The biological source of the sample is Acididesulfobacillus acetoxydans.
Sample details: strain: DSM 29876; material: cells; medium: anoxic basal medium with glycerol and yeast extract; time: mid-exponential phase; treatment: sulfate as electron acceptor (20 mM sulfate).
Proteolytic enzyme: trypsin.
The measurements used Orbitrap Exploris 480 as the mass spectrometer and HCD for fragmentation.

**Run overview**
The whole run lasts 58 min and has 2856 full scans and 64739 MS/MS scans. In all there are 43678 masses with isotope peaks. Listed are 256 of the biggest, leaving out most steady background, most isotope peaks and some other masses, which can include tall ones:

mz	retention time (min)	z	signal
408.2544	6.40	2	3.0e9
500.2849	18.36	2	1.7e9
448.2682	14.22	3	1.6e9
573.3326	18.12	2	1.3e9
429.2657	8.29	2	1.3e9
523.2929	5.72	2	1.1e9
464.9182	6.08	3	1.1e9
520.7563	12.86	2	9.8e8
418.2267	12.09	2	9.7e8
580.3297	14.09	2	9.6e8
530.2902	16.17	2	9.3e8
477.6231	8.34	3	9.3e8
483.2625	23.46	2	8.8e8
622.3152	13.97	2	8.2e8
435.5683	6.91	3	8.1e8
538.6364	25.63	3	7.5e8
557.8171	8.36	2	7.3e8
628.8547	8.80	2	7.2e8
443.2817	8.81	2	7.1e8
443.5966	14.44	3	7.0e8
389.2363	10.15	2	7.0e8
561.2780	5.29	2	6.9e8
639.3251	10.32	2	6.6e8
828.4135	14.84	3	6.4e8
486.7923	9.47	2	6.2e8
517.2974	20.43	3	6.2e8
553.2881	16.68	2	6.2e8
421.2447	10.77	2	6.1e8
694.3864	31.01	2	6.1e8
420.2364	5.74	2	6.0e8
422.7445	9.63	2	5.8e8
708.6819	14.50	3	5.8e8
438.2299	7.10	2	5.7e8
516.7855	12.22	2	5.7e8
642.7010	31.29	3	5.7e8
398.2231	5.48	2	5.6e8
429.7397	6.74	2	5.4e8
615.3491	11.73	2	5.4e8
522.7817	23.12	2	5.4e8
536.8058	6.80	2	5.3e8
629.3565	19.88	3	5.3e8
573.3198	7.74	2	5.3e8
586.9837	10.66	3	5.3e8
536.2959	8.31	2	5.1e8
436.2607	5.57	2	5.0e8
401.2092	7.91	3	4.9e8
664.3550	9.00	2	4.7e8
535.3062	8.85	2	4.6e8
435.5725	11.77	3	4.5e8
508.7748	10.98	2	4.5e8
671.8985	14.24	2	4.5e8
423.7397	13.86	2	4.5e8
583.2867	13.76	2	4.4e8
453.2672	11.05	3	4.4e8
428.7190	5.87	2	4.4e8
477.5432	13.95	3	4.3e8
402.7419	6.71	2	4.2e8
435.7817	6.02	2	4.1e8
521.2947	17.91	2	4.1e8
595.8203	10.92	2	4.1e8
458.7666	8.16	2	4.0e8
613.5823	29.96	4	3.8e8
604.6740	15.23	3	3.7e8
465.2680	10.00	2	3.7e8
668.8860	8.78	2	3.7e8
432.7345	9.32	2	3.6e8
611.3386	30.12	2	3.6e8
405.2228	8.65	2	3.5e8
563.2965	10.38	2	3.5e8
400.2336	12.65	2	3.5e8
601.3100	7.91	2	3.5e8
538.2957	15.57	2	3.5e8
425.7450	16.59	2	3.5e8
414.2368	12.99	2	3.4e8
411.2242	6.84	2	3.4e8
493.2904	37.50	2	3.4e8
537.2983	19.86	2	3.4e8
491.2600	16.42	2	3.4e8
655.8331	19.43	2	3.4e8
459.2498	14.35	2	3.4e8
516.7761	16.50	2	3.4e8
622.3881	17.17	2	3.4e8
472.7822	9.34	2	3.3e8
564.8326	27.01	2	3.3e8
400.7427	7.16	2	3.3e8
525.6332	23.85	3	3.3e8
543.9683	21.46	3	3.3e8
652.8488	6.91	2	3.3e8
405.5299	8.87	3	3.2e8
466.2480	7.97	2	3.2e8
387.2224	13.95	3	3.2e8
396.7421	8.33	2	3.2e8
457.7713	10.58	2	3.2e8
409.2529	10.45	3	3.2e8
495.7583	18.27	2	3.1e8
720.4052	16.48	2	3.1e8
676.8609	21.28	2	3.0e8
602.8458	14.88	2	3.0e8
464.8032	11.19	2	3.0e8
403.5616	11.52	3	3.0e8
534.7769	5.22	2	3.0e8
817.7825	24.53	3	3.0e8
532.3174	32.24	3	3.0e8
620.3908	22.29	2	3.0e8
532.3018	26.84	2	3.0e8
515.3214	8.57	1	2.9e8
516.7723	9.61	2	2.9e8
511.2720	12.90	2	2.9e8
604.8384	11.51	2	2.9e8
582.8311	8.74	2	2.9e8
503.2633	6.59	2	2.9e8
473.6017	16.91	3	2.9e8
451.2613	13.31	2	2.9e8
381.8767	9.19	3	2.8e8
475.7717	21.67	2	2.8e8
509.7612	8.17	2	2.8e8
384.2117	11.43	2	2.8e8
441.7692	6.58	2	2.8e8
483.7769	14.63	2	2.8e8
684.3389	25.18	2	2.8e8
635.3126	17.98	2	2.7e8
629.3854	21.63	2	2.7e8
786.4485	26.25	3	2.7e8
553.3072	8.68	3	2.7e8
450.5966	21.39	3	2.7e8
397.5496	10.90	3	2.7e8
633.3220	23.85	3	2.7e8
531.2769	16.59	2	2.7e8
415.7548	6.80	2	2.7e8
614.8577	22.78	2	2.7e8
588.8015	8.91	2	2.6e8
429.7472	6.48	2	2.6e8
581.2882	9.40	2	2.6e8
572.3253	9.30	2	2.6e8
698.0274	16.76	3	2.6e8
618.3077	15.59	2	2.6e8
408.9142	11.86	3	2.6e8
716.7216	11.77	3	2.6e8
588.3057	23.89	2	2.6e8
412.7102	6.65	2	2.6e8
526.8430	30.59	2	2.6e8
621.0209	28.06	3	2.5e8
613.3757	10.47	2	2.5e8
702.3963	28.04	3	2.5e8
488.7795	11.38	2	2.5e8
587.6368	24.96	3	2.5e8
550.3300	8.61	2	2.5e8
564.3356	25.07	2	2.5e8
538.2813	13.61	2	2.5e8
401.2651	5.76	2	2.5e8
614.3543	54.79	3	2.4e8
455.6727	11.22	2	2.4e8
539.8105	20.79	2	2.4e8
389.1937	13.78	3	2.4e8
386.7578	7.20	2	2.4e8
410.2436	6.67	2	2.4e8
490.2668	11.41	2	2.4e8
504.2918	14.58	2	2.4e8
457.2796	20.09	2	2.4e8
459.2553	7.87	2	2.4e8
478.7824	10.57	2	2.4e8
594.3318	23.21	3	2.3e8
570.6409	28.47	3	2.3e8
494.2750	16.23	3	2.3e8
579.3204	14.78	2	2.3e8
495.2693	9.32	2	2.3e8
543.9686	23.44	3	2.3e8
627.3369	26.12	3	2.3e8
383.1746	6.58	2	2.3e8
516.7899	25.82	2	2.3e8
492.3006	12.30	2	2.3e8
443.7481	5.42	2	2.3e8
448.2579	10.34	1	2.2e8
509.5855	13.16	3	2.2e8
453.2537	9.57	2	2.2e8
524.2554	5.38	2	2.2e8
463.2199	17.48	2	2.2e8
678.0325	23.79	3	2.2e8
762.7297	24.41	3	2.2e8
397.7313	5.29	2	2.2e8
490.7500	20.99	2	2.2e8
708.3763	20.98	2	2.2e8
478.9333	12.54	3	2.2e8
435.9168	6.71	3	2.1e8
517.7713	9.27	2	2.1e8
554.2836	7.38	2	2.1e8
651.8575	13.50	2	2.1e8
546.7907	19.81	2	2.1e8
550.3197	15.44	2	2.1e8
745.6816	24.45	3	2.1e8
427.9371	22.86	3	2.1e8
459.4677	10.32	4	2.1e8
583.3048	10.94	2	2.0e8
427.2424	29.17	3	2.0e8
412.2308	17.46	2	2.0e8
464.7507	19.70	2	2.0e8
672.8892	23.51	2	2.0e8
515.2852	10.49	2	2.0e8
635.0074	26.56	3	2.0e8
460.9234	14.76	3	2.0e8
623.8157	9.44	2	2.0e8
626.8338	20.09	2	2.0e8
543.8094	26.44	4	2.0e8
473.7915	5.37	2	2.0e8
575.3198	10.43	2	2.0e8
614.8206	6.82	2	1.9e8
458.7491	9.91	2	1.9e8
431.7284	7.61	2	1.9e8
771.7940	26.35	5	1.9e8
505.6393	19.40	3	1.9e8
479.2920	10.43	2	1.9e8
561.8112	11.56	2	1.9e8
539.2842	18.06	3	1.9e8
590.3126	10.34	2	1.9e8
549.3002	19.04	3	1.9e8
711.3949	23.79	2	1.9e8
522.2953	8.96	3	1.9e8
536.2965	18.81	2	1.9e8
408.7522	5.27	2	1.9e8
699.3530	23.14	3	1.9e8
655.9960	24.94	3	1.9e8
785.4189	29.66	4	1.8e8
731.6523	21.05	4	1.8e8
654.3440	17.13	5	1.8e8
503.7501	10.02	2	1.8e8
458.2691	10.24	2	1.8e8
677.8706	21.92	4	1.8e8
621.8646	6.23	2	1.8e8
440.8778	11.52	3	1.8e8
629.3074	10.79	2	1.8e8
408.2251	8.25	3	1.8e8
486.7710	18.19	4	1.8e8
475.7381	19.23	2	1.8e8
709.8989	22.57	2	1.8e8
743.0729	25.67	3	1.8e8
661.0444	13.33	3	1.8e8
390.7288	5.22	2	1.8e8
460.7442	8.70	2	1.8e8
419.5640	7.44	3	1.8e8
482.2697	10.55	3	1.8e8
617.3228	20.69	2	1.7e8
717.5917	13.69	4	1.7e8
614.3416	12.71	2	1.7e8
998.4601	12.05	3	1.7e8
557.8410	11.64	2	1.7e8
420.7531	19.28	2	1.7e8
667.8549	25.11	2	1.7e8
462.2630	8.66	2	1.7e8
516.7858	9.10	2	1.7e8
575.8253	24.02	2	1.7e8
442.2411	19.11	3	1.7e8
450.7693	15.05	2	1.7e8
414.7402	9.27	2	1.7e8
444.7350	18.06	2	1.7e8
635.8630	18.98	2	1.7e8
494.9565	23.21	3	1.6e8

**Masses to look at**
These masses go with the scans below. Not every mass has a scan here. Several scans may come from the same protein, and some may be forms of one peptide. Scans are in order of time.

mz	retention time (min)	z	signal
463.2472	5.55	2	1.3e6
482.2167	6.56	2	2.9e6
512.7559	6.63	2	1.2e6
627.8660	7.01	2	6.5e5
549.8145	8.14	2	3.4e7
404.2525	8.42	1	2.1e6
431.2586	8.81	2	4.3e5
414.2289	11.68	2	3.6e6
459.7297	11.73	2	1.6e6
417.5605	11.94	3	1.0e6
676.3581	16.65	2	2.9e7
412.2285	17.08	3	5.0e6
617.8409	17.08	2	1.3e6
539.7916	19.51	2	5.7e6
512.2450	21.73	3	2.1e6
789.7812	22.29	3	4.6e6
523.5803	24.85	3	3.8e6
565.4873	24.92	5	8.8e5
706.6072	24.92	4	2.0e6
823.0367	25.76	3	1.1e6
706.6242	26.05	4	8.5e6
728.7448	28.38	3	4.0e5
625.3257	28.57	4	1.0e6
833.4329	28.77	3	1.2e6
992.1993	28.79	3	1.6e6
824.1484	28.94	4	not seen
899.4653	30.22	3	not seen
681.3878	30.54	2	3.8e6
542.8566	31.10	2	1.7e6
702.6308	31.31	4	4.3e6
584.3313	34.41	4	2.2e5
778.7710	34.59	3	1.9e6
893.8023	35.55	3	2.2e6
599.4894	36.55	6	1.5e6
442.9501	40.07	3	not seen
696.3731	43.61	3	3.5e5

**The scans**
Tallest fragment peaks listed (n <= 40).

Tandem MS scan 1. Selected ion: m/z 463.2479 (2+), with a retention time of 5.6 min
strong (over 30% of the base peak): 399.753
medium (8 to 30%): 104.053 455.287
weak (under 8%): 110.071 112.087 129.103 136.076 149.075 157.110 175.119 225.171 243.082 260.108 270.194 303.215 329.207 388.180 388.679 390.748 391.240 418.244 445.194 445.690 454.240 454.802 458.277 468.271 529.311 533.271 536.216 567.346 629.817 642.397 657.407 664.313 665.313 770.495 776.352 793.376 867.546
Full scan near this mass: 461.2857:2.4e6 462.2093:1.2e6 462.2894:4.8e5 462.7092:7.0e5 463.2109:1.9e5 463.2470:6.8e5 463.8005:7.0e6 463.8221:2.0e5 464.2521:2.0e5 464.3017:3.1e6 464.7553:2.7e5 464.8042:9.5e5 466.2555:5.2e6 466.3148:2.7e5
ID: AGTEVHGVR
Conf.: 0.90
From: Succinate-CoA ligase (ADP-forming) (DEACI_2823, A0A8S0W4H0)
Peak labels: 110.071 [H immonium], 112.087 [R-NH3 immonium], 157.110 [y1-H2O], 175.119 [y1], 454.240 [precursor-H2O^2], 468.271 [y4], 567.346 [y5]

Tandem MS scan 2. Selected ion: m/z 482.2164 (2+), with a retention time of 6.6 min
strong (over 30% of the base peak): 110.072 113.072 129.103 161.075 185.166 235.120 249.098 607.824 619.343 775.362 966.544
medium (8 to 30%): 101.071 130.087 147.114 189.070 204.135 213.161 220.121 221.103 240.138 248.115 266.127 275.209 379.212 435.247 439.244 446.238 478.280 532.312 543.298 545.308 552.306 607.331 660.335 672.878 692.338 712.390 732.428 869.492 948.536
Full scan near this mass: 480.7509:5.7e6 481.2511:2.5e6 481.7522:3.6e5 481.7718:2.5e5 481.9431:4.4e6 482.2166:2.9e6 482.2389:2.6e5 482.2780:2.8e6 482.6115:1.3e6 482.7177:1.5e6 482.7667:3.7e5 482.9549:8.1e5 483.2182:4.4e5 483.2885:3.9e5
ID: GMDDVNQGK
Conf.: 0.99
From: Heme-binding protein A (DEACI_0294, A0A8S0W1P5)
Peak labels: 101.071 [Q immonium], 129.103 [y1-H2O], 130.087 [y1-NH3], 147.114 [y1], 161.075 [a2], 189.070 [b2], 204.135 [y2], 446.238 [y4], 545.308 [y5], 660.335 [y6], 775.362 [y7]
Probable second peptide in the scan: VLQHPHISAGEKK (3+, m/z 481.94): 213.161 [b2], 275.209 [y2], 478.280 [b4], 532.312 [y5], 619.343 [y6], 712.390 [b6], 732.428 [y7], 869.492 [y8], 966.544 [y9]

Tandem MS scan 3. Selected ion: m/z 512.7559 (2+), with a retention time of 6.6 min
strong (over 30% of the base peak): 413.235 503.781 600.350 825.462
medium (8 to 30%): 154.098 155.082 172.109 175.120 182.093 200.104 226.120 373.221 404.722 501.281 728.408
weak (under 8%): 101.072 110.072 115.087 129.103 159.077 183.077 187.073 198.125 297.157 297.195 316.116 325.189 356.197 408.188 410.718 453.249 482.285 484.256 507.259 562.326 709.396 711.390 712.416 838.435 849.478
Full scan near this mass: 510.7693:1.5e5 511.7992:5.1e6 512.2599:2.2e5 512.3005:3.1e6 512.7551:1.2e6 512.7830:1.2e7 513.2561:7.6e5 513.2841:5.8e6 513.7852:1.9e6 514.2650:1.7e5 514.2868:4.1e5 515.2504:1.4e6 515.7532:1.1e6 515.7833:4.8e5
ID: DAEFTEKGK
Conf.: 0.90
From: Ferritin-related protein (DEACI_0517, A0A8S0Y240)
Peak labels: 129.103 [y1-H2O], 159.077 [a2], 187.073 [b2], 316.116 [b3], 410.718 [y7-H2O^2], 562.326 [y5], 709.396 [y6], 838.435 [y7]
Probable second peptide in the scan: QAPQVQPTR (2+, m/z 512.78): 175.120 [y1], 200.104 [b2], 297.157 [b3], 373.221 [y3], 501.281 [y4], 600.350 [y5], 728.408 [y6], 825.462 [y7]

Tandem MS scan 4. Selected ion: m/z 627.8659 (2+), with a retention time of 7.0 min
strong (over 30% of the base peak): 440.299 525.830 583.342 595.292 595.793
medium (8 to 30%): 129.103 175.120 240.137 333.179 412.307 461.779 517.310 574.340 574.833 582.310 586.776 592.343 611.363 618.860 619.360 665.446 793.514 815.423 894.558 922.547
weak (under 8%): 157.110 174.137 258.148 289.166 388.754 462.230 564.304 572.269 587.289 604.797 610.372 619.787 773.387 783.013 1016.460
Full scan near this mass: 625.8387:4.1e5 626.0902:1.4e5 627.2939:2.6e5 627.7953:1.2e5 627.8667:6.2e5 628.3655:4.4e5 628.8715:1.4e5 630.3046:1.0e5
ID: RLAVPKQEKDA
Conf.: 0.99
From: Uncharacterized protein (DEACI_1824, A0A8S0WXV8)
Peak labels: 240.137 [int EK-H2O], 258.148 [int EK], 333.179 [y3], 412.307 [a4], 440.299 [b4], 461.779 [b8^2], 462.230 [y4], 517.310 [b9-NH3^2], 525.830 [b9^2], 572.269 [y5-H2O], 574.340 [b10-H2O^2], 574.833 [b10-NH3^2], 583.342 [b10^2], 618.860 [precursor-H2O^2], 619.360 [precursor-NH3^2], 665.446 [b6], 793.514 [b7], 815.423 [y7], 894.558 [a8], 922.547 [b8]

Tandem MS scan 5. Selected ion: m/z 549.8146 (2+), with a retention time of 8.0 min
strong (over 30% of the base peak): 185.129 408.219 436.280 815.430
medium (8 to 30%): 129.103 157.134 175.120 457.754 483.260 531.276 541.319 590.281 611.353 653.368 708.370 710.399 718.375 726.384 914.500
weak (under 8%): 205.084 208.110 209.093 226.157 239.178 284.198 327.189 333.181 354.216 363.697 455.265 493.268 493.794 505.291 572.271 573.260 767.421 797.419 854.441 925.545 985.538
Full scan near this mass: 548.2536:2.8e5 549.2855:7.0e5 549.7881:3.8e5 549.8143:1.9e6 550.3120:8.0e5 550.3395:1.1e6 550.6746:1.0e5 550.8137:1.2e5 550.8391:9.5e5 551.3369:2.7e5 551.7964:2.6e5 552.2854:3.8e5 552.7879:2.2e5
Against scan 4, this peptide measures about 156.10 Da lighter. The peaks in common include scan 4's y3 and y7. Moved by the same mass, divided by the ion's charge: that scan's b4 to 284.198 (b3 here), b10^2 to 505.291 (b9^2 here).
ID: LAVPKQEKDA
Conf.: 0.99
From: Uncharacterized protein (DEACI_1824, A0A8S0WXV8)
Peak labels: 157.134 [a2], 185.129 [b2], 205.084 [y2], 226.157 [int PK], 284.198 [b3], 333.181 [y3], 354.216 [int PKQ], 408.219 [y7^2], 457.754 [y8^2], 483.260 [int PKQE], 493.268 [y9^2], 505.291 [b9^2], 572.271 [y5-H2O], 573.260 [y5-NH3], 590.281 [y5], 611.353 [int PKQEK], 718.375 [y6], 726.384 [int PKQEKD], 797.419 [y7-H2O], 815.430 [y7], 914.500 [y8], 985.538 [y9]

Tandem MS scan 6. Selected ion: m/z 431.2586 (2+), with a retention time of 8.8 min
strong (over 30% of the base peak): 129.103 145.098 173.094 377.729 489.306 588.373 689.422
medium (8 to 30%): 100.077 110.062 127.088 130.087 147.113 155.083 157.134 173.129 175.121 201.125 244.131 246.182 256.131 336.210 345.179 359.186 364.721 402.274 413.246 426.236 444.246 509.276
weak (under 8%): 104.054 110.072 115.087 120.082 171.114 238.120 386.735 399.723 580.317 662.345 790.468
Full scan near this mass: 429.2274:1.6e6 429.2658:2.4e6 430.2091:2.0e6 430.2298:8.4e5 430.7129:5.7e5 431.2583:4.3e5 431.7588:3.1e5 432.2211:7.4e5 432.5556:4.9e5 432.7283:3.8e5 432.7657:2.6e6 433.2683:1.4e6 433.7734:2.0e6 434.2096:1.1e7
ID: ATTVSGVVK
Conf.: 0.99
From: Heme-binding protein A (DEACI_0294, A0A8S0W1P5)
Peak labels: 129.103 [y1-H2O], 130.087 [y1-NH3], 145.098 [a2], 147.113 [y1], 155.083 [b2-H2O], 173.094 [b2], 173.129 [int TV-CO], 201.125 [int TV], 244.131 [int VSG], 246.182 [y2], 256.131 [b3-H2O], 336.210 [y7-H2O^2], 345.179 [int TVSG], 386.735 [y8-H2O^2], 402.274 [y4], 489.306 [y5], 588.373 [y6], 689.422 [y7], 790.468 [y8]

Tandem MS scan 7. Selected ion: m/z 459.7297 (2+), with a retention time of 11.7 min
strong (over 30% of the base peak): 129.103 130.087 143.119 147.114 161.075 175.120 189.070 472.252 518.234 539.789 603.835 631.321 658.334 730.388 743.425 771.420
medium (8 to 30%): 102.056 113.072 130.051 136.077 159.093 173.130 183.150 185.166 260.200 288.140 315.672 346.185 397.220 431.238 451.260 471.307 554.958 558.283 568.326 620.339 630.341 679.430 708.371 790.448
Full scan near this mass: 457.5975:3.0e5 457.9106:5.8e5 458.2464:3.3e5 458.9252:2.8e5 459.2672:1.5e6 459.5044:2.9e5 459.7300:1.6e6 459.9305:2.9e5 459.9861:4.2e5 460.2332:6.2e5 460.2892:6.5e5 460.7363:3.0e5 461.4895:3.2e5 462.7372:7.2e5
ID: GMVLGDNGR
Conf.: 0.99
From: Uncharacterized protein (DEACI_1824, A0A8S0WXV8)
Peak labels: 161.075 [a2], 175.120 [y1], 189.070 [b2], 288.140 [b3], 346.185 [y3], 518.234 [y5], 631.321 [y6], 730.388 [y7]

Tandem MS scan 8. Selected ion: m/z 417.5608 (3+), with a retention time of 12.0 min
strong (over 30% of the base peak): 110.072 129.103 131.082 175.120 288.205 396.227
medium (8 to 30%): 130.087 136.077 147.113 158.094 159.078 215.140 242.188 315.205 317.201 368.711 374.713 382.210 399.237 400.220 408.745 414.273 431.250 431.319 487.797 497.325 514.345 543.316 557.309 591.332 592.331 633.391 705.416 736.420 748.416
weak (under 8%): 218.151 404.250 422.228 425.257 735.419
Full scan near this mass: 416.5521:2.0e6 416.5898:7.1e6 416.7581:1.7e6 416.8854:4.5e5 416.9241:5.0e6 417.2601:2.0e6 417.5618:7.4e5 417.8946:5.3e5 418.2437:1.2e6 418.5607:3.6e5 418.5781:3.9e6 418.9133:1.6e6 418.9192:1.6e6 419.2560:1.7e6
ID: M[+15.9949]ELIDAMKKR
Conf.: 0.99
From: Nitroreductase family (DEACI_0747, A0A8S0XV88)
Peak labels: 158.094 [y1-NH3], 175.120 [y1], 317.201 [y5^2], 374.713 [y6^2], 396.227 [precursor-CH4SO^3], 431.250 [y7^2], 487.797 [y8^2], 543.316 [y9-H2O^2], 633.391 [y5], 748.416 [y6]

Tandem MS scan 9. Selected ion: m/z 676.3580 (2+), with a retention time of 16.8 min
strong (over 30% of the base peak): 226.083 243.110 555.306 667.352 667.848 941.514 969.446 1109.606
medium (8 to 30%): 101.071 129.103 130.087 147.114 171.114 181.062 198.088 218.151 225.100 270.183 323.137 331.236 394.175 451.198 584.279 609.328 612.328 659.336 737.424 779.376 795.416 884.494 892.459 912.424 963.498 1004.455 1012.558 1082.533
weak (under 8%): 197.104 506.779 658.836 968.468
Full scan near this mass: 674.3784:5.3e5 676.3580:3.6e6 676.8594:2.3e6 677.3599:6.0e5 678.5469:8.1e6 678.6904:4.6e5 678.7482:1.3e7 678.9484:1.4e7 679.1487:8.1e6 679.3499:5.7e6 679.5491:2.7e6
ID: QNPAGFKYDLAK
Conf.: 0.99
From: Heme-binding protein A (DEACI_0294, A0A8S0W1P5)
Peak labels: 101.071 [a1], 129.103 [y1-H2O], 130.087 [y1-NH3], 147.114 [y1], 218.151 [y2], 225.100 [b2-H2O], 226.083 [b2-NH3], 243.110 [b2], 323.137 [b3-NH3], 331.236 [y3], 394.175 [b4-NH3], 451.198 [b5-NH3], 506.779 [y9^2], 555.306 [y10^2], 609.328 [y5], 612.328 [y11^2], 667.352 [precursor-H2O^2], 667.848 [precursor-NH3^2], 737.424 [y6], 884.494 [y7], 941.514 [y8], 1004.455 [b9-NH3], 1012.558 [y9], 1109.606 [y10]

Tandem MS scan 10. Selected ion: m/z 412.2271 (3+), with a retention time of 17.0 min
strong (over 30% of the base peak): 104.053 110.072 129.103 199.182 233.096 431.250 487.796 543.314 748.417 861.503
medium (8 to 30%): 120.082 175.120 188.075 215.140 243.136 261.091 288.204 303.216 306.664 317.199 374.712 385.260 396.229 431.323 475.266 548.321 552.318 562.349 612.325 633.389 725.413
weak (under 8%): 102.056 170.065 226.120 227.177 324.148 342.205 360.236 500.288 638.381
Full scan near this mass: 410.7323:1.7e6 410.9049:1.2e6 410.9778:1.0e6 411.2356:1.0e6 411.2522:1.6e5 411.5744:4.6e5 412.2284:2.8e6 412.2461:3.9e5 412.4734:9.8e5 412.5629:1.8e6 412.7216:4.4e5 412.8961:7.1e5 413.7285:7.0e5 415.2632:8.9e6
Compared with scan 8, the neutral mass is about 16.00 Da lighter. The peaks in common include that scan's y1, y5, y5^2, y6, y6^2, y7^2 and y8^2.
ID: MELIDAMKKR
Conf.: 0.99
From: Nitroreductase family (DEACI_0747, A0A8S0XV88)
Peak labels: 102.056 [E immonium], 104.053 [M immonium], 175.120 [y1], 199.182 [int LI-CO], 215.140 [int EL-CO], 227.177 [int LI], 233.096 [a2], 243.136 [int EL], 261.091 [b2], 303.216 [y2], 317.199 [y5^2], 342.205 [int LID], 374.712 [y6^2], 431.250 [y7^2], 487.796 [y8^2], 543.314 [y9-H2O^2], 552.318 [y9^2], 562.349 [y4], 633.389 [y5], 748.417 [y6], 861.503 [y7]

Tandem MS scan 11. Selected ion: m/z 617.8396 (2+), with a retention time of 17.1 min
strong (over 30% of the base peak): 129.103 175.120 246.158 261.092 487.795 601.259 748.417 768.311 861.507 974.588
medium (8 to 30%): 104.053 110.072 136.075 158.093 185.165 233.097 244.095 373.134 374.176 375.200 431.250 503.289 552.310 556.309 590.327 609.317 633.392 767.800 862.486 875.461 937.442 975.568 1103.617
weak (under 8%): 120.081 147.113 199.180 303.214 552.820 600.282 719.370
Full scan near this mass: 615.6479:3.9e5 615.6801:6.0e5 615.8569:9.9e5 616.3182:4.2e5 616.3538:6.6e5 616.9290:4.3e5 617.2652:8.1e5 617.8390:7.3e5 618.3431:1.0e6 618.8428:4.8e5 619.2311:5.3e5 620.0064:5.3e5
Same neutral mass as scan 10, at another charge and at about the same time. The peaks in common include that scan's y1, y2, y5, y6, y7, y7^2, y8^2 and y9^2.
ID: MELIDAMKKR
Conf.: 0.99
From: Nitroreductase family (DEACI_0747, A0A8S0XV88)
Peak labels: 104.053 [M immonium], 158.093 [y1-NH3], 175.120 [y1], 233.097 [a2], 261.092 [b2], 303.214 [y2], 374.176 [b3], 431.250 [y7^2], 487.795 [y8^2], 552.310 [y9^2], 609.317 [precursor-NH3^2], 633.392 [y5], 748.417 [y6], 861.507 [y7], 974.588 [y8], 1103.617 [y9]

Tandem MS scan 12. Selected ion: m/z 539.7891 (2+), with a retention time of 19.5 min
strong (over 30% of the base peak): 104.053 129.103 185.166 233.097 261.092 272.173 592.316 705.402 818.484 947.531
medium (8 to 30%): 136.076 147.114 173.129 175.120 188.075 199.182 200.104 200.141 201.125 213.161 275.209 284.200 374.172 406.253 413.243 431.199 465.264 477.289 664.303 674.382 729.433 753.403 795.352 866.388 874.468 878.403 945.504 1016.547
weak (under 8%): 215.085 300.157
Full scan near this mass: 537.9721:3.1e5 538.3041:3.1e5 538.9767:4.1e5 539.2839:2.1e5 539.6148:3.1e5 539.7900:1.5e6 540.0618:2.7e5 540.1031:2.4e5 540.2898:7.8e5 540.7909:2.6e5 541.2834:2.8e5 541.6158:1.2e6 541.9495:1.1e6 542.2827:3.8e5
Against scan 10, the neutral mass is about 156.10 Da lighter. Recurring here: that scan's b2. Shifted by that mass: scan 10's y4 to 406.253 (y3 here), y5 to 477.289 (y4 here), y6 to 592.316 (y5 here), y7 to 705.402 (y6 here).
ID: MELIDAMKK
Conf.: 0.99
From: Nitroreductase family (DEACI_0747, A0A8S0XV88)
Peak labels: 104.053 [M immonium], 129.103 [y1-H2O], 147.114 [y1], 233.097 [a2], 261.092 [b2], 275.209 [y2], 300.157 [int IDA], 406.253 [y3], 413.243 [int LIDA], 431.199 [int IDAM], 465.264 [y8-H2O^2], 477.289 [y4], 592.316 [y5], 705.402 [y6], 818.484 [y7], 947.531 [y8]

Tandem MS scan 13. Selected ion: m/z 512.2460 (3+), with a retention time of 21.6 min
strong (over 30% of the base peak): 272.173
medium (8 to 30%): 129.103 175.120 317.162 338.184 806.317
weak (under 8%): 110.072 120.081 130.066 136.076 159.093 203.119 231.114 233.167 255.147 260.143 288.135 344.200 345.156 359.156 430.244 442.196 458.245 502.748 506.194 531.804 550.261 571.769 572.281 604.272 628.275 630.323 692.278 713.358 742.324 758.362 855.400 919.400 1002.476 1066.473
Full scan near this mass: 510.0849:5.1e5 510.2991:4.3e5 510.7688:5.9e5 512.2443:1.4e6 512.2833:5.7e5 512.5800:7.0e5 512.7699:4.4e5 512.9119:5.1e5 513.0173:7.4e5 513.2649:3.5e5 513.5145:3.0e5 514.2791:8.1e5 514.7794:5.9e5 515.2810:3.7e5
ID: GGT[-18.0106]FINWM[+15.9949]KDDPR
Conf.: 0.75
Other contenders: none of these [0.25]
From: Heme-binding protein A (DEACI_0294, A0A8S0W1P5), if the peptide is right
Peak labels: 120.081 [F immonium], 159.093 [W immonium], 175.120 [y1], 203.119 [int T[-18.0106]F-CO], 231.114 [int T[-18.0106]F], 255.147 [y2-NH3], 272.173 [y2], 288.135 [int GT[-18.0106]F], 317.162 [a4], 344.200 [int T[-18.0106]FI], 345.156 [b4], 359.156 [int KDD], 430.244 [a5], 458.245 [b5], 506.194 [int M[+15.9949]KDD], 572.281 [b6], 630.323 [y5], 713.358 [y6-CH4SO], 758.362 [b7]

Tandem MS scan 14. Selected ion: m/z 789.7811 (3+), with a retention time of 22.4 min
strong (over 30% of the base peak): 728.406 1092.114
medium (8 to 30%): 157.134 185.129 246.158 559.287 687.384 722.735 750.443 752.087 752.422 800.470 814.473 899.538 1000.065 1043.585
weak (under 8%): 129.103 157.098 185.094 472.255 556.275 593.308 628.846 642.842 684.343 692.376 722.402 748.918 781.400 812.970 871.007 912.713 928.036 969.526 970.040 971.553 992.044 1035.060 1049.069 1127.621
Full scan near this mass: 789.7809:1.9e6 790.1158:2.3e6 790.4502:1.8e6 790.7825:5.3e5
ID: LAPSGSNLQPTRFVVIKSPEAR
Conf.: 0.99
From: Nitroreductase family (DEACI_0747, A0A8S0XV88)
Peak labels: 157.098 [int PS-CO], 157.134 [a2], 185.094 [int PS], 185.129 [b2], 246.158 [y2], 472.255 [y4], 556.275 [int PSGSNL], 559.287 [y5], 687.384 [y6], 728.406 [y20^3], 750.443 [y13^2], 752.087 [y21^3], 752.422 [y21^3+i], 800.470 [y7], 814.473 [y14^2], 899.538 [y8], 928.036 [y16^2], 971.553 [y17^2], 1000.065 [y18^2], 1035.060 [y19-NH3^2], 1043.585 [y19^2], 1092.114 [y20^2], 1127.621 [y21^2]

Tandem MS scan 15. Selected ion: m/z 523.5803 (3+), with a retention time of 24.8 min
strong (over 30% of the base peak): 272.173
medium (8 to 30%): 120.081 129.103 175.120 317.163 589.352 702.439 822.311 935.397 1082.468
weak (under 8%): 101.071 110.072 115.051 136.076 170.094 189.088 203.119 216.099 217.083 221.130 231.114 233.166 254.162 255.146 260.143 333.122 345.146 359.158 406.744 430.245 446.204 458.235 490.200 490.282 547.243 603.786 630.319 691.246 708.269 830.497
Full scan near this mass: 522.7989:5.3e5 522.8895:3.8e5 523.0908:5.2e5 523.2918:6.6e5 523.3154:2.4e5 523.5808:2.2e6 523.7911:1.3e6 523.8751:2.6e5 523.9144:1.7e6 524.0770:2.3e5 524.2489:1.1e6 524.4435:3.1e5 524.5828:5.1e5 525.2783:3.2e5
ID: GGTFINW[+31.9898]MKDDPR
Conf.: 0.50
Other contenders: GGTFINWM[+31.9898]KDDPR [0.35]
From: Heme-binding protein A (DEACI_0294, A0A8S0W1P5)
Peak labels, assuming the first: 115.051 [b2], 120.081 [F immonium], 175.120 [y1], 216.099 [b3], 254.162 [y2-H2O], 255.146 [y2-NH3], 260.143 [int MK], 272.173 [y2], 333.122 [int NW[+31.9898]], 359.158 [int KDD], 446.204 [int INW[+31.9898]], 490.200 [int MKDD], 547.243 [y8^2], 603.786 [y9^2], 630.319 [y5]

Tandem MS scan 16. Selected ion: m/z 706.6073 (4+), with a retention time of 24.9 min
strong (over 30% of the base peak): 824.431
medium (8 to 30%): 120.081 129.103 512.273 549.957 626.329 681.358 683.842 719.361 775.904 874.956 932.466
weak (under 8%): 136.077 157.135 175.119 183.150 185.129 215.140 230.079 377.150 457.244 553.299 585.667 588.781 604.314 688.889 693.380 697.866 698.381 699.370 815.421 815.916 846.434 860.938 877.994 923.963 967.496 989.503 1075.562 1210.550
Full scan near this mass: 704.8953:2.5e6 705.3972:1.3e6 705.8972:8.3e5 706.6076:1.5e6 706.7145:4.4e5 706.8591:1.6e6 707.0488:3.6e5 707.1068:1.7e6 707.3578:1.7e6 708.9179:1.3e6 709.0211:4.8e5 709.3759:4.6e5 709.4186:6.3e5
ID: ELKEAGAFNDTPLADLDSKDYAQRR
Conf.: 0.99
From: Nitroreductase family (DEACI_0747, A0A8S0XV88)
Peak labels: 120.081 [F immonium], 136.077 [Y immonium], 157.135 [int LA-CO], 175.119 [y1], 185.129 [int LA], 215.140 [a2], 230.079 [int ND], 377.150 [int FND], 512.273 [y8^2], 549.957 [y14^3], 553.299 [b5-H2O], 588.781 [b11^2], 626.329 [y10^2], 681.358 [b7-H2O], 683.842 [y11^2], 693.380 [y5], 699.370 [b7], 719.361 [y12^2], 775.904 [y13^2], 815.421 [y14-H2O^2], 815.916 [y14-NH3^2], 824.431 [y14^2], 846.434 [b8], 874.956 [y15^2], 923.963 [y16-NH3^2], 932.466 [y16^2]

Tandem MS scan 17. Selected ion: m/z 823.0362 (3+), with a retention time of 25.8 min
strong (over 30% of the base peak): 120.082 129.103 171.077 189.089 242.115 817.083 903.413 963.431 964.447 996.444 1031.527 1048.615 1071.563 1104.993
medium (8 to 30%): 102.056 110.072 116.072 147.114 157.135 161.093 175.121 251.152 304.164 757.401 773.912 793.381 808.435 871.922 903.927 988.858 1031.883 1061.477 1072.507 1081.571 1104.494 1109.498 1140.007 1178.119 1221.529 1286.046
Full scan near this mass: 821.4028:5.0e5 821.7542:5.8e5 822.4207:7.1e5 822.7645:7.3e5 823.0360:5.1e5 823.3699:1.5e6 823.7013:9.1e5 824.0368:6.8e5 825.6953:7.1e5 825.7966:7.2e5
ID: STASEGEGYFSM[+15.9949]IKGMDDVNQGK
Conf.: 0.90
From: Heme-binding protein A (DEACI_0294, A0A8S0W1P5)
Peak labels: 102.056 [E immonium], 120.082 [F immonium], 129.103 [y1-H2O], 147.114 [y1], 161.093 [a2], 171.077 [b2-H2O], 189.089 [b2], 242.115 [b3-H2O], 793.381 [y14^2], 903.413 [y16^2], 963.431 [y9], 996.444 [y18^2], 1104.494 [y20^2], 1104.993 [y20^2+i], 1140.007 [y21^2]

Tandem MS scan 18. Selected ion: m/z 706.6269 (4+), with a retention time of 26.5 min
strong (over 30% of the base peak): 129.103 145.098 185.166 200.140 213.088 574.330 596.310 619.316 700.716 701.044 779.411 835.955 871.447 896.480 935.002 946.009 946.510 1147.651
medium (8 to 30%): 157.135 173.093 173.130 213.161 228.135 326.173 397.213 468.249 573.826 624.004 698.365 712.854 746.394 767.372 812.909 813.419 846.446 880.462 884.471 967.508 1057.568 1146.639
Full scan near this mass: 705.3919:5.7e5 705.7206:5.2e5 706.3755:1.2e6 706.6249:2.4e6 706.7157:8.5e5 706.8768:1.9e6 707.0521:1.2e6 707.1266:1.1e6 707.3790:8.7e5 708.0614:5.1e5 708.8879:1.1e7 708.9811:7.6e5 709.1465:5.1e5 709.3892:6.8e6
ID: VIPDLAAQM[+15.9949]PTISNNGKTYTFELRK
Conf.: 0.60
Other contenders: none of these [0.40]
From: Heme-binding protein A (DEACI_0294, A0A8S0W1P5), if the peptide is right
Peak labels: 129.103 [y1-H2O], 185.166 [a2], 200.140 [y3-NH3^2], 213.161 [b2], 326.173 [int IPD], 397.213 [int PDLA], 468.249 [int PDLAA], 596.310 [int PDLAAQ], 779.411 [y13^2], 835.955 [y14^2], 935.002 [y16^2], 1057.568 [y8]

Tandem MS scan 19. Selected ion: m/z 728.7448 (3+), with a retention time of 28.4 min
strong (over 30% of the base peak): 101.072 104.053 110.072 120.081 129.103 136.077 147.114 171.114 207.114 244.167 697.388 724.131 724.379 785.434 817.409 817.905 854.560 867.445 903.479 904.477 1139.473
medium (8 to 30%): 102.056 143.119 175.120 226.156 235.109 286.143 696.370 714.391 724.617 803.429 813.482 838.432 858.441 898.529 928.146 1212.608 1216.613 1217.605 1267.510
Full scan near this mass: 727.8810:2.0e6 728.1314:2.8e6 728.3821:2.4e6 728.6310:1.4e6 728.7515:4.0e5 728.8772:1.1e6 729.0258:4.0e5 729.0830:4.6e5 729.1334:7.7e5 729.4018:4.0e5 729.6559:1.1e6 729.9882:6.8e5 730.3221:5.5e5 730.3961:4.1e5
ID: RAGGFIAETPTDIPVILREK picked at isotope +1
Conf.: 0.40
Other contenders: KRLSLAEVAAEGEAIAETGIR [0.05]; none of these [0.55]
From: Succinate-CoA ligase (ADP-forming) (DEACI_2823, A0A8S0W4H0), if the peptide is right
Peak labels, assuming the first: 102.056 [E immonium], 120.081 [F immonium], 129.103 [y1-H2O], 147.114 [y1], 854.560 [y7], 903.479 [b9], 904.477 [b9+i], 1216.613 [b12]

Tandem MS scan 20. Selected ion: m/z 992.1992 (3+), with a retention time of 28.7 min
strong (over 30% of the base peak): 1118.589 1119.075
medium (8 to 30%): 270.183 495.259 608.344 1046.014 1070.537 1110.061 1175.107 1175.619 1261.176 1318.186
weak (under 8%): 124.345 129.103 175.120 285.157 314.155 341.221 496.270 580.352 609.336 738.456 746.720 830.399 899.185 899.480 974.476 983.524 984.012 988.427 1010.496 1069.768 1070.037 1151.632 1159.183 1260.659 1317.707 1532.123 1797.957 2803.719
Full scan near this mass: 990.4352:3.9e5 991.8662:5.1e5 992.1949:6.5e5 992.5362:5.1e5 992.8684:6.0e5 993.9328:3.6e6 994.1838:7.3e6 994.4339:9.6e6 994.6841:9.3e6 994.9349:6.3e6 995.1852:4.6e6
ID: GVIANGILPPNMPGYKQ[+0.9840]NPAGFKYDLAK
Conf.: 0.60
Other contenders: GVIANGILPPNMPGYKQN[+0.9840]PAGFKYDLAK [0.20]; none of these [0.20]
From: Heme-binding protein A (DEACI_0294, A0A8S0W1P5), if the peptide is right
Peak labels, assuming the first: 129.103 [a2], 270.183 [b3], 285.157 [int NGI], 341.221 [b4], 495.259 [b6-NH3], 608.344 [b7-NH3], 609.336 [y5], 738.456 [b8], 899.480 [y16^2], 1070.537 [y19^2], 1110.061 [y20-H2O^2], 1119.075 [y20^2], 1175.107 [b23-NH3^2], 1175.619 [y21^2], 1260.659 [y23^2], 1317.707 [y24^2], 1797.957 [y16]

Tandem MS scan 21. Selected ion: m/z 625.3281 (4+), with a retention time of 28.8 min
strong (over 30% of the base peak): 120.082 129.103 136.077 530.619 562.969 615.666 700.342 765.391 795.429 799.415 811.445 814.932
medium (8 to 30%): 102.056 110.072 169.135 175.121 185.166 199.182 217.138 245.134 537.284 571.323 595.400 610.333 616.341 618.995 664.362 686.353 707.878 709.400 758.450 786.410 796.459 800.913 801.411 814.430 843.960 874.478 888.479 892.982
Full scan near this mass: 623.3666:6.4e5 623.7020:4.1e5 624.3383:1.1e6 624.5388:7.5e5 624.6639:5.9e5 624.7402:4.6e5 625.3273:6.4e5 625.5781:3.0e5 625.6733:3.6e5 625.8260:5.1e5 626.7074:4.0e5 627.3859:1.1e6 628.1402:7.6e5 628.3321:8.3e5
ID: KGIKFQNGDPLTADDVVYTFNR
Conf.: 0.60
Other contenders: none of these [0.40]
From: Heme-binding protein A (DEACI_0294, A0A8S0W1P5), if the peptide is right
Peak labels: 120.082 [F immonium], 136.077 [Y immonium], 175.121 [y1], 537.284 [y4], 700.342 [y5], 799.415 [y6], 800.913 [b15^2], 801.411 [b15^2+i]

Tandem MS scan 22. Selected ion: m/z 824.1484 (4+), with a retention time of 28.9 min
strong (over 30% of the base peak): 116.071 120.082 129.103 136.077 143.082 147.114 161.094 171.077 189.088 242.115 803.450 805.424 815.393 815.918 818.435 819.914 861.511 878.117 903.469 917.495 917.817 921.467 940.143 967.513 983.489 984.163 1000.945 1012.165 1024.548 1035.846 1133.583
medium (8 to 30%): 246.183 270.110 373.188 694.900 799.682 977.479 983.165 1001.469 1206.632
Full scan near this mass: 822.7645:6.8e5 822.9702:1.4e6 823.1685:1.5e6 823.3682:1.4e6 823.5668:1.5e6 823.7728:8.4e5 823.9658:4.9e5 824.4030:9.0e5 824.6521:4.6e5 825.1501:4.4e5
Compared with scan 17, the neutral mass is about 826.48 Da heavier. Recurring here: that scan's b2 and y1. Moved by the same mass, divided by the ion's charge: scan 17's y14^2 to 1206.632 (y23^2 here).
ID: STASEGEGYFSMIKGMDDVNQGKATTVSGVVK
Conf.: 0.90
From: Heme-binding protein A (DEACI_0294, A0A8S0W1P5)
Peak labels: 120.082 [F immonium], 129.103 [y1-H2O], 136.077 [Y immonium], 147.114 [y1], 161.094 [a2], 171.077 [b2-H2O], 189.088 [b2], 242.115 [b3-H2O], 246.183 [y2], 861.511 [y9], 878.117 [y25^3], 903.469 [y18^2], 940.143 [y27^3], 967.513 [y19^2], 983.165 [y28^3], 1012.165 [y29^3], 1035.846 [y30^3], 1206.632 [y23^2]

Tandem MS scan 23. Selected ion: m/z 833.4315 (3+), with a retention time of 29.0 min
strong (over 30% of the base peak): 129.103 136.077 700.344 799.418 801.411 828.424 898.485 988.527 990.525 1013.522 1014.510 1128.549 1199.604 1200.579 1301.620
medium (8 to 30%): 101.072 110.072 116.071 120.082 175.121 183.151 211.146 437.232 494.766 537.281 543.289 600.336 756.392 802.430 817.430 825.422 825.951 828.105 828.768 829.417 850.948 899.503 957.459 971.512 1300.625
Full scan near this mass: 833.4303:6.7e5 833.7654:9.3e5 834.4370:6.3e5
ID: KGIKFQNGDPLTADDVVYTFNR
Conf.: 0.90
From: Heme-binding protein A (DEACI_0294, A0A8S0W1P5)
Peak labels: 101.072 [Q immonium], 120.082 [F immonium], 136.077 [Y immonium], 175.121 [y1], 183.151 [int PL-CO], 211.146 [int PL], 494.766 [b9^2], 537.281 [y4], 543.289 [b10^2], 700.344 [y5], 799.418 [y6], 898.485 [y7], 971.512 [b9-NH3], 988.527 [b9], 1013.522 [y8], 1128.549 [y9], 1300.625 [y11], 1301.620 [y11+i]

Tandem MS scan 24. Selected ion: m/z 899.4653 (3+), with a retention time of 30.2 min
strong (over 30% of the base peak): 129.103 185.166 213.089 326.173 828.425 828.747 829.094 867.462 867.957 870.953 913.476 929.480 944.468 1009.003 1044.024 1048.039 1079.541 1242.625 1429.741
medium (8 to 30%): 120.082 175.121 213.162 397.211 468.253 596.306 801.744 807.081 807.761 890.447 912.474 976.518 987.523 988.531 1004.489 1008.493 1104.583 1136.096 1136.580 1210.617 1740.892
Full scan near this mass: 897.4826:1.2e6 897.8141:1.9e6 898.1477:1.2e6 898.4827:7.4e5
ID: VIPDLAAQM[+15.9949]PTISNNGKTYTFELR picked at isotope +1
Conf.: 0.90
From: Heme-binding protein A (DEACI_0294, A0A8S0W1P5)
Peak labels: 120.082 [F immonium], 175.121 [y1], 185.166 [a2], 213.089 [int PD], 213.162 [b2], 326.173 [int IPD], 397.211 [int PDLA], 596.306 [int PDLAAQ], 828.425 [y6], 870.953 [y15^2], 912.474 [y16-CH4SO^2], 929.480 [y7], 944.468 [y16^2], 1008.493 [y17^2], 1009.003 [y17^2+i], 1044.024 [y18^2], 1079.541 [y19^2], 1136.096 [y20^2], 1136.580 [b11-NH3], 1210.617 [y10-H2O], 1429.741 [y12], 1740.892 [y15]

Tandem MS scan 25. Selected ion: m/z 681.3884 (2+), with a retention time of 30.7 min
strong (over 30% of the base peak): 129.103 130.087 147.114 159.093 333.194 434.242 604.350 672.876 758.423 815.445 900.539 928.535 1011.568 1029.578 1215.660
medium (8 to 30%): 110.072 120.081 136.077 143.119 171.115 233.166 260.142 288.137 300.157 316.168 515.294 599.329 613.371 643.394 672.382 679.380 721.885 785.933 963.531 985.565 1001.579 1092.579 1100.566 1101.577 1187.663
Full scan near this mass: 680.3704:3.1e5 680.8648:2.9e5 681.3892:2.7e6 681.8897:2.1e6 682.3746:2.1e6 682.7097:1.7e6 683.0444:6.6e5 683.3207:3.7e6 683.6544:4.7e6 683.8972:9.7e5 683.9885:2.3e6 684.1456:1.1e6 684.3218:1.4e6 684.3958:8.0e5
ID: RLPYLDGITWK
Conf.: 0.99
From: Heme-binding protein A (DEACI_0294, A0A8S0W1P5)
Peak labels: 129.103 [y1-H2O], 130.087 [y1-NH3], 136.077 [Y immonium], 143.119 [int GI-CO], 147.114 [y1], 159.093 [W immonium], 171.115 [int GI], 260.142 [int TW-CO], 288.137 [int TW], 316.168 [y2-NH3], 333.194 [y2], 434.242 [y3], 515.294 [b9^2], 599.329 [b10-H2O^2], 604.350 [y5], 643.394 [b5], 672.382 [precursor-H2O^2], 672.876 [precursor-NH3^2], 758.423 [b6], 815.445 [b7], 900.539 [a8], 928.535 [b8], 1001.579 [a9], 1011.568 [b9-H2O], 1029.578 [b9], 1092.579 [y9], 1187.663 [y10-H2O], 1215.660 [b10]

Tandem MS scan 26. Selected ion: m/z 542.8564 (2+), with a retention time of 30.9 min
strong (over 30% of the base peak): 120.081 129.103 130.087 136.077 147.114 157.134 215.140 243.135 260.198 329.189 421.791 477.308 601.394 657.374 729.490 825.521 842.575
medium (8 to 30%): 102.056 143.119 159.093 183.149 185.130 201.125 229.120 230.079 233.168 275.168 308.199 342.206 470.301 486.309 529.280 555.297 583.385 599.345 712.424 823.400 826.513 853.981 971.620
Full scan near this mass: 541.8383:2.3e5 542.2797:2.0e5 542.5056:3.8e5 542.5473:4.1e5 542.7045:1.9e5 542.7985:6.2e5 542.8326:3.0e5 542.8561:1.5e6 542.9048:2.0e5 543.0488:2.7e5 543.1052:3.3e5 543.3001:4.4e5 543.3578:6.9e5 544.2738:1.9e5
ID: LELKDLLLK
Conf.: 0.99
From: Nitroreductase family (DEACI_0747, A0A8S0XV88)
Peak labels: 102.056 [E immonium], 129.103 [y1-H2O], 130.087 [y1-NH3], 147.114 [y1], 201.125 [int DL-CO], 215.140 [a2], 229.120 [int DL], 243.135 [b2], 260.198 [y2], 342.206 [int DLL], 421.791 [y7^2], 470.301 [int LKDL], 477.308 [y8-H2O^2], 486.309 [y8^2], 583.385 [y5-H2O], 599.345 [b5], 601.394 [y5], 712.424 [b6], 729.490 [y6], 842.575 [y7], 971.620 [y8]

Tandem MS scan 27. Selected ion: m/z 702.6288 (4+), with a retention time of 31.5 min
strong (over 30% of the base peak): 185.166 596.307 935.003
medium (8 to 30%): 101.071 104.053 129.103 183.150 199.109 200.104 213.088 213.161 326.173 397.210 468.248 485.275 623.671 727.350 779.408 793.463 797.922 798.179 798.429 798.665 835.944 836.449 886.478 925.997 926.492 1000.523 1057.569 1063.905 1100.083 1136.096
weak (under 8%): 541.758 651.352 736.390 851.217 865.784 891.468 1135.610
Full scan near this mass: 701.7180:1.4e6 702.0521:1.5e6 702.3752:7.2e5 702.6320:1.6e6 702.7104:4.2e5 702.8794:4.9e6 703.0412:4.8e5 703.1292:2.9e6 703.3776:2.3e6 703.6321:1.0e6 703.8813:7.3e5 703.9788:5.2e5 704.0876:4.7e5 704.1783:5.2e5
ID: VIPDLAAQMPTISNNGKTYTFELRK
Conf.: 0.90
From: Heme-binding protein A (DEACI_0294, A0A8S0W1P5)
Peak labels: 101.071 [Q immonium], 104.053 [M immonium], 129.103 [y1-H2O], 185.166 [a2], 199.109 [int PT], 200.104 [int AQ], 213.088 [int PD], 213.161 [b2], 326.173 [int IPD], 397.210 [int PDLA], 468.248 [int PDLAA], 596.307 [int PDLAAQ], 623.671 [y16^3], 779.408 [y13^2], 793.463 [y6], 835.944 [y14^2], 836.449 [y14^2+i], 865.784 [y23^3], 886.478 [y15^2], 925.997 [y16-H2O^2], 926.492 [b18^2], 935.003 [y16^2], 1000.523 [y17^2], 1057.569 [y8]

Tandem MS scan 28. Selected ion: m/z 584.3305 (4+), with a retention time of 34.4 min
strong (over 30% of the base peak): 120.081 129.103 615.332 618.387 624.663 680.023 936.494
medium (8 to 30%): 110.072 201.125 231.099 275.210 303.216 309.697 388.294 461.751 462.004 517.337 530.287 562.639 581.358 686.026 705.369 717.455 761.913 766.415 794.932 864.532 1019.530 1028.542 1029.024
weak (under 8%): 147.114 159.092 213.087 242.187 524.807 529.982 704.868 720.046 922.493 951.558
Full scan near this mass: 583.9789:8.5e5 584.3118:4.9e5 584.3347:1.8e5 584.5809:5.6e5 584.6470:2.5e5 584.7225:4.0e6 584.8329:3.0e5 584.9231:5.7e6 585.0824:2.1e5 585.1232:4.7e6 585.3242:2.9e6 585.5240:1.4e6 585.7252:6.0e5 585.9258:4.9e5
ID: AGGFIAETPTDIPVILREKLGH
Conf.: 0.60
Other contenders: none of these [0.40]
From: Succinate-CoA ligase (ADP-forming) (DEACI_2823, A0A8S0W4H0), if the peptide is right
Peak labels: 110.072 [H immonium], 120.081 [F immonium], 529.982 [y14^3], 581.358 [y10^2]

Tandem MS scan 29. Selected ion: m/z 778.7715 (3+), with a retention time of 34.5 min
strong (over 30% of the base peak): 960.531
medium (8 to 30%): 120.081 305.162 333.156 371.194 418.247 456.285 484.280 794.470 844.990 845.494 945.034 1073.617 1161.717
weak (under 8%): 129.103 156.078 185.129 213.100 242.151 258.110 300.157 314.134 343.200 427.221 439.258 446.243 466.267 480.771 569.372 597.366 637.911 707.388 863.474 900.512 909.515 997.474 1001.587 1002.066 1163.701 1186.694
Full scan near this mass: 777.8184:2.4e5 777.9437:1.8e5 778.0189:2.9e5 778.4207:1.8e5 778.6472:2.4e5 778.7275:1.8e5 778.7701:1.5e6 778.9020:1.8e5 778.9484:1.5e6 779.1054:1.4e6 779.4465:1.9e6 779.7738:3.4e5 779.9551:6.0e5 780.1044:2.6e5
ID: AGGFIAETPTDIPVILREKLGH
Conf.: 0.90
From: Succinate-CoA ligase (ADP-forming) (DEACI_2823, A0A8S0W4H0)
Peak labels: 120.081 [F immonium], 156.078 [y1], 213.100 [y2], 300.157 [int TPT], 305.162 [a4], 314.134 [int PTD], 333.156 [b4], 418.247 [y7-NH3^2], 427.221 [int PTDI], 446.243 [b5], 637.911 [y11^2], 794.470 [y14^2], 844.990 [y15^2], 845.494 [y15^2+i], 900.512 [y16-H2O^2], 909.515 [y16^2], 945.034 [y17^2], 1161.717 [y10]
Probable second peptide in the scan: IAGELLPGVFQVSAR (2+, m/z 778.95): 185.129 [b2], 242.151 [b3], 371.194 [b4], 484.280 [b5], 597.366 [b6], 707.388 [y6], 863.474 [y8], 960.531 [y9], 1073.617 [y10], 1186.694 [y11]

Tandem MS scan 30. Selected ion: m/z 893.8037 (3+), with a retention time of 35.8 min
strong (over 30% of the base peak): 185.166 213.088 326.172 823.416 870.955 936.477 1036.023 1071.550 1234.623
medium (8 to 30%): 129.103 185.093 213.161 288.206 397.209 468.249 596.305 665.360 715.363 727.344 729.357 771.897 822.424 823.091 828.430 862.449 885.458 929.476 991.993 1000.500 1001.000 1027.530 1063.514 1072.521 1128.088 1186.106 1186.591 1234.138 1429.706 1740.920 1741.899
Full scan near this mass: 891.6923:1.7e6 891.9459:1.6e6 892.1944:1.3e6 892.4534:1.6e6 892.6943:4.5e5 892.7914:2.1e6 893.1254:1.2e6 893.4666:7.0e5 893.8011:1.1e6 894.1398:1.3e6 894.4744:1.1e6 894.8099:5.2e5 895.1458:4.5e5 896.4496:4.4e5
Compared with scan 27, this peptide measures about 128.10 Da lighter. The peaks in common include that scan's b2. Moved by the same mass, divided by the ion's charge: that scan's y6 to 665.360 (y5 here), y8 to 929.476 (y7 here), y13^2 to 715.363 (y12^2 here), y14^2 to 771.897 (y13^2 here), y15^2 to 822.424 (y14^2 here).
ID: VIPDLAAQMPTISNNGKTYTFELR
Conf.: 0.99
From: Heme-binding protein A (DEACI_0294, A0A8S0W1P5)
Peak labels: 185.093 [int PD-CO], 185.166 [a2], 213.088 [int PD], 213.161 [b2], 288.206 [y2], 326.172 [int IPD], 397.209 [int PDLA], 468.249 [int PDLAA], 596.305 [int PDLAAQ], 665.360 [y5], 715.363 [y12^2], 771.897 [y13^2], 822.424 [y14^2], 823.091 [y22^3], 828.430 [y6], 862.449 [y15-NH3^2], 870.955 [y15^2], 929.476 [y7], 936.477 [y16^2], 991.993 [y17-NH3^2], 1000.500 [y17^2], 1001.000 [y17^2+i], 1027.530 [y18-NH3^2], 1036.023 [y18^2], 1071.550 [y19^2], 1128.088 [y20^2], 1234.138 [y22^2], 1429.706 [y12], 1740.920 [y15]

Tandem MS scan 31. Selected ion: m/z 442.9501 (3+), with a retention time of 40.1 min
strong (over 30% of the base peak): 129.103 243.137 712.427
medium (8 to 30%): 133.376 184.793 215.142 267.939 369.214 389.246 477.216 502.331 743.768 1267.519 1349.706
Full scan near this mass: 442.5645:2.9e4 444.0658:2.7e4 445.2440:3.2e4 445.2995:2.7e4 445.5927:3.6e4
Relative to scan 26, this peptide measures about 242.13 Da heavier. The peaks in common include that scan's b2 and b6. Shifted by that mass: that scan's y1 to 389.246 (y3 here), y2 to 502.331 (y4 here).
ID: LELKDLLLKEL
Conf.: 0.90
From: Nitroreductase family (DEACI_0747, A0A8S0XV88)
Peak labels: 215.142 [a2], 243.137 [b2], 389.246 [y3], 502.331 [y4], 712.427 [b6]

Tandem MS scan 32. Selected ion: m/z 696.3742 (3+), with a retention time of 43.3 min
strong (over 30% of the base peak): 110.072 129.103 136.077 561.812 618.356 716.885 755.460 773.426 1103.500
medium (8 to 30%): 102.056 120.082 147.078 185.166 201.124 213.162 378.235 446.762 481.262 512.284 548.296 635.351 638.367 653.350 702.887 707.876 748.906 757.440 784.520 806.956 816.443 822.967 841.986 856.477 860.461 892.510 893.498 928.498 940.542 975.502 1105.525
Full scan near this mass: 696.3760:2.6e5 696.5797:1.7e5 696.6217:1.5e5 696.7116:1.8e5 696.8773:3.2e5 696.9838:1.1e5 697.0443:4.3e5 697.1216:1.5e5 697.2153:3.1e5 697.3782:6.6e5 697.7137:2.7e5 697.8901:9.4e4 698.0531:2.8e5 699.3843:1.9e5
ID: no confident match

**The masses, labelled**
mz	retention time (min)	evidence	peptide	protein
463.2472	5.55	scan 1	AGTEVHGVR	Succinate-CoA ligase (ADP-forming) (A0A8S0W4H0)
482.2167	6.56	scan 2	GMDDVNQGK	Heme-binding protein A (A0A8S0W1P5)
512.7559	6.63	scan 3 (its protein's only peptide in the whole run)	DAEFTEKGK	Ferritin-related protein (A0A8S0Y240) (rests on one peptide)
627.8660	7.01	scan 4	RLAVPKQEKDA	Uncharacterized protein (A0A8S0WXV8)
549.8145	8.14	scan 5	LAVPKQEKDA	Uncharacterized protein (A0A8S0WXV8)
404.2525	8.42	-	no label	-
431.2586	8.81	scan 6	ATTVSGVVK	Heme-binding protein A (A0A8S0W1P5)
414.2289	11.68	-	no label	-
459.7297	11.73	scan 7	GMVLGDNGR	Uncharacterized protein (A0A8S0WXV8)
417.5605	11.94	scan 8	M[+15.9949]ELIDAMKKR	Nitroreductase family (A0A8S0XV88)
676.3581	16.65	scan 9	QNPAGFKYDLAK	Heme-binding protein A (A0A8S0W1P5)
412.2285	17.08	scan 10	MELIDAMKKR	Nitroreductase family (A0A8S0XV88)
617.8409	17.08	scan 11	MELIDAMKKR	Nitroreductase family (A0A8S0XV88)
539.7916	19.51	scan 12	MELIDAMKK	Nitroreductase family (A0A8S0XV88)
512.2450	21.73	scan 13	GGT[-18.0106]FINWM[+15.9949]KDDPR (uncertain)	Heme-binding protein A (A0A8S0W1P5), if the peptide is right
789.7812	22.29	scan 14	LAPSGSNLQPTRFVVIKSPEAR	Nitroreductase family (A0A8S0XV88)
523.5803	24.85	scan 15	GGTFINW[+31.9898]MKDDPR (site uncertain)	Heme-binding protein A (A0A8S0W1P5)
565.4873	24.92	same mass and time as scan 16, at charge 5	ELKEAGAFNDTPLADLDSKDYAQRR	Nitroreductase family (A0A8S0XV88)
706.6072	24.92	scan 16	ELKEAGAFNDTPLADLDSKDYAQRR	Nitroreductase family (A0A8S0XV88)
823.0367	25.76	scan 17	STASEGEGYFSM[+15.9949]IKGMDDVNQGK	Heme-binding protein A (A0A8S0W1P5)
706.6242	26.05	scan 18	VIPDLAAQM[+15.9949]PTISNNGKTYTFELRK (uncertain)	Heme-binding protein A (A0A8S0W1P5), if the peptide is right
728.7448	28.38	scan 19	RAGGFIAETPTDIPVILREK picked at isotope +1 (only a guess)	Succinate-CoA ligase (ADP-forming) (A0A8S0W4H0), if the peptide is right
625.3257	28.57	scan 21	KGIKFQNGDPLTADDVVYTFNR (uncertain)	Heme-binding protein A (A0A8S0W1P5), if the peptide is right
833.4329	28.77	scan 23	KGIKFQNGDPLTADDVVYTFNR	Heme-binding protein A (A0A8S0W1P5)
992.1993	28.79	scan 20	GVIANGILPPNMPGYKQ[+0.9840]NPAGFKYDLAK (uncertain)	Heme-binding protein A (A0A8S0W1P5), if the peptide is right
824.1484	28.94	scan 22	STASEGEGYFSMIKGMDDVNQGKATTVSGVVK	Heme-binding protein A (A0A8S0W1P5)
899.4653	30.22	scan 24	VIPDLAAQM[+15.9949]PTISNNGKTYTFELR picked at isotope +1	Heme-binding protein A (A0A8S0W1P5)
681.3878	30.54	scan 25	RLPYLDGITWK	Heme-binding protein A (A0A8S0W1P5)
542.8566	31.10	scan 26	LELKDLLLK	Nitroreductase family (A0A8S0XV88)
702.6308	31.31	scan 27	VIPDLAAQMPTISNNGKTYTFELRK	Heme-binding protein A (A0A8S0W1P5)
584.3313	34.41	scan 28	AGGFIAETPTDIPVILREKLGH (uncertain)	Succinate-CoA ligase (ADP-forming) (A0A8S0W4H0), if the peptide is right
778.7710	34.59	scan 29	AGGFIAETPTDIPVILREKLGH	Succinate-CoA ligase (ADP-forming) (A0A8S0W4H0)
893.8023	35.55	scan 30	VIPDLAAQMPTISNNGKTYTFELR	Heme-binding protein A (A0A8S0W1P5)
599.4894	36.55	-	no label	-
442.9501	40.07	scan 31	LELKDLLLKEL	Nitroreductase family (A0A8S0XV88)
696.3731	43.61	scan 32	no label	-

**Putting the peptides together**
- Scans 1 and 29: 2 peptides of Succinate-CoA ligase (ADP-forming) (DEACI_2823, A0A8S0W4H0). These scans cover residues 44-52 and 277-298 of its 298 residues. Scans 19 and 28 may belong here too.
- Scans 2, 6, 9, 15, 17, 22, 23, 24, 25, 27 and 30: 10 peptides of Heme-binding protein A (DEACI_0294, A0A8S0W1P5). These scans cover residues 61-73, 106-151, 156-187, 268-278 and 380-391 of its 574 residues. Scans 13, 18, 20 and 21 may belong here too.
- Scans 4, 5 and 7: 3 peptides of Uncharacterized protein (DEACI_1824, A0A8S0WXV8). These scans cover residues 77-85 and 94-104 of its 104 residues.
- Scans 8, 10, 11, 12, 14, 16, 26 and 31: 6 peptides of Nitroreductase family (DEACI_0747, A0A8S0XV88). These scans cover residues 1-10, 35-56, 93-117 and 192-202 of its 202 residues.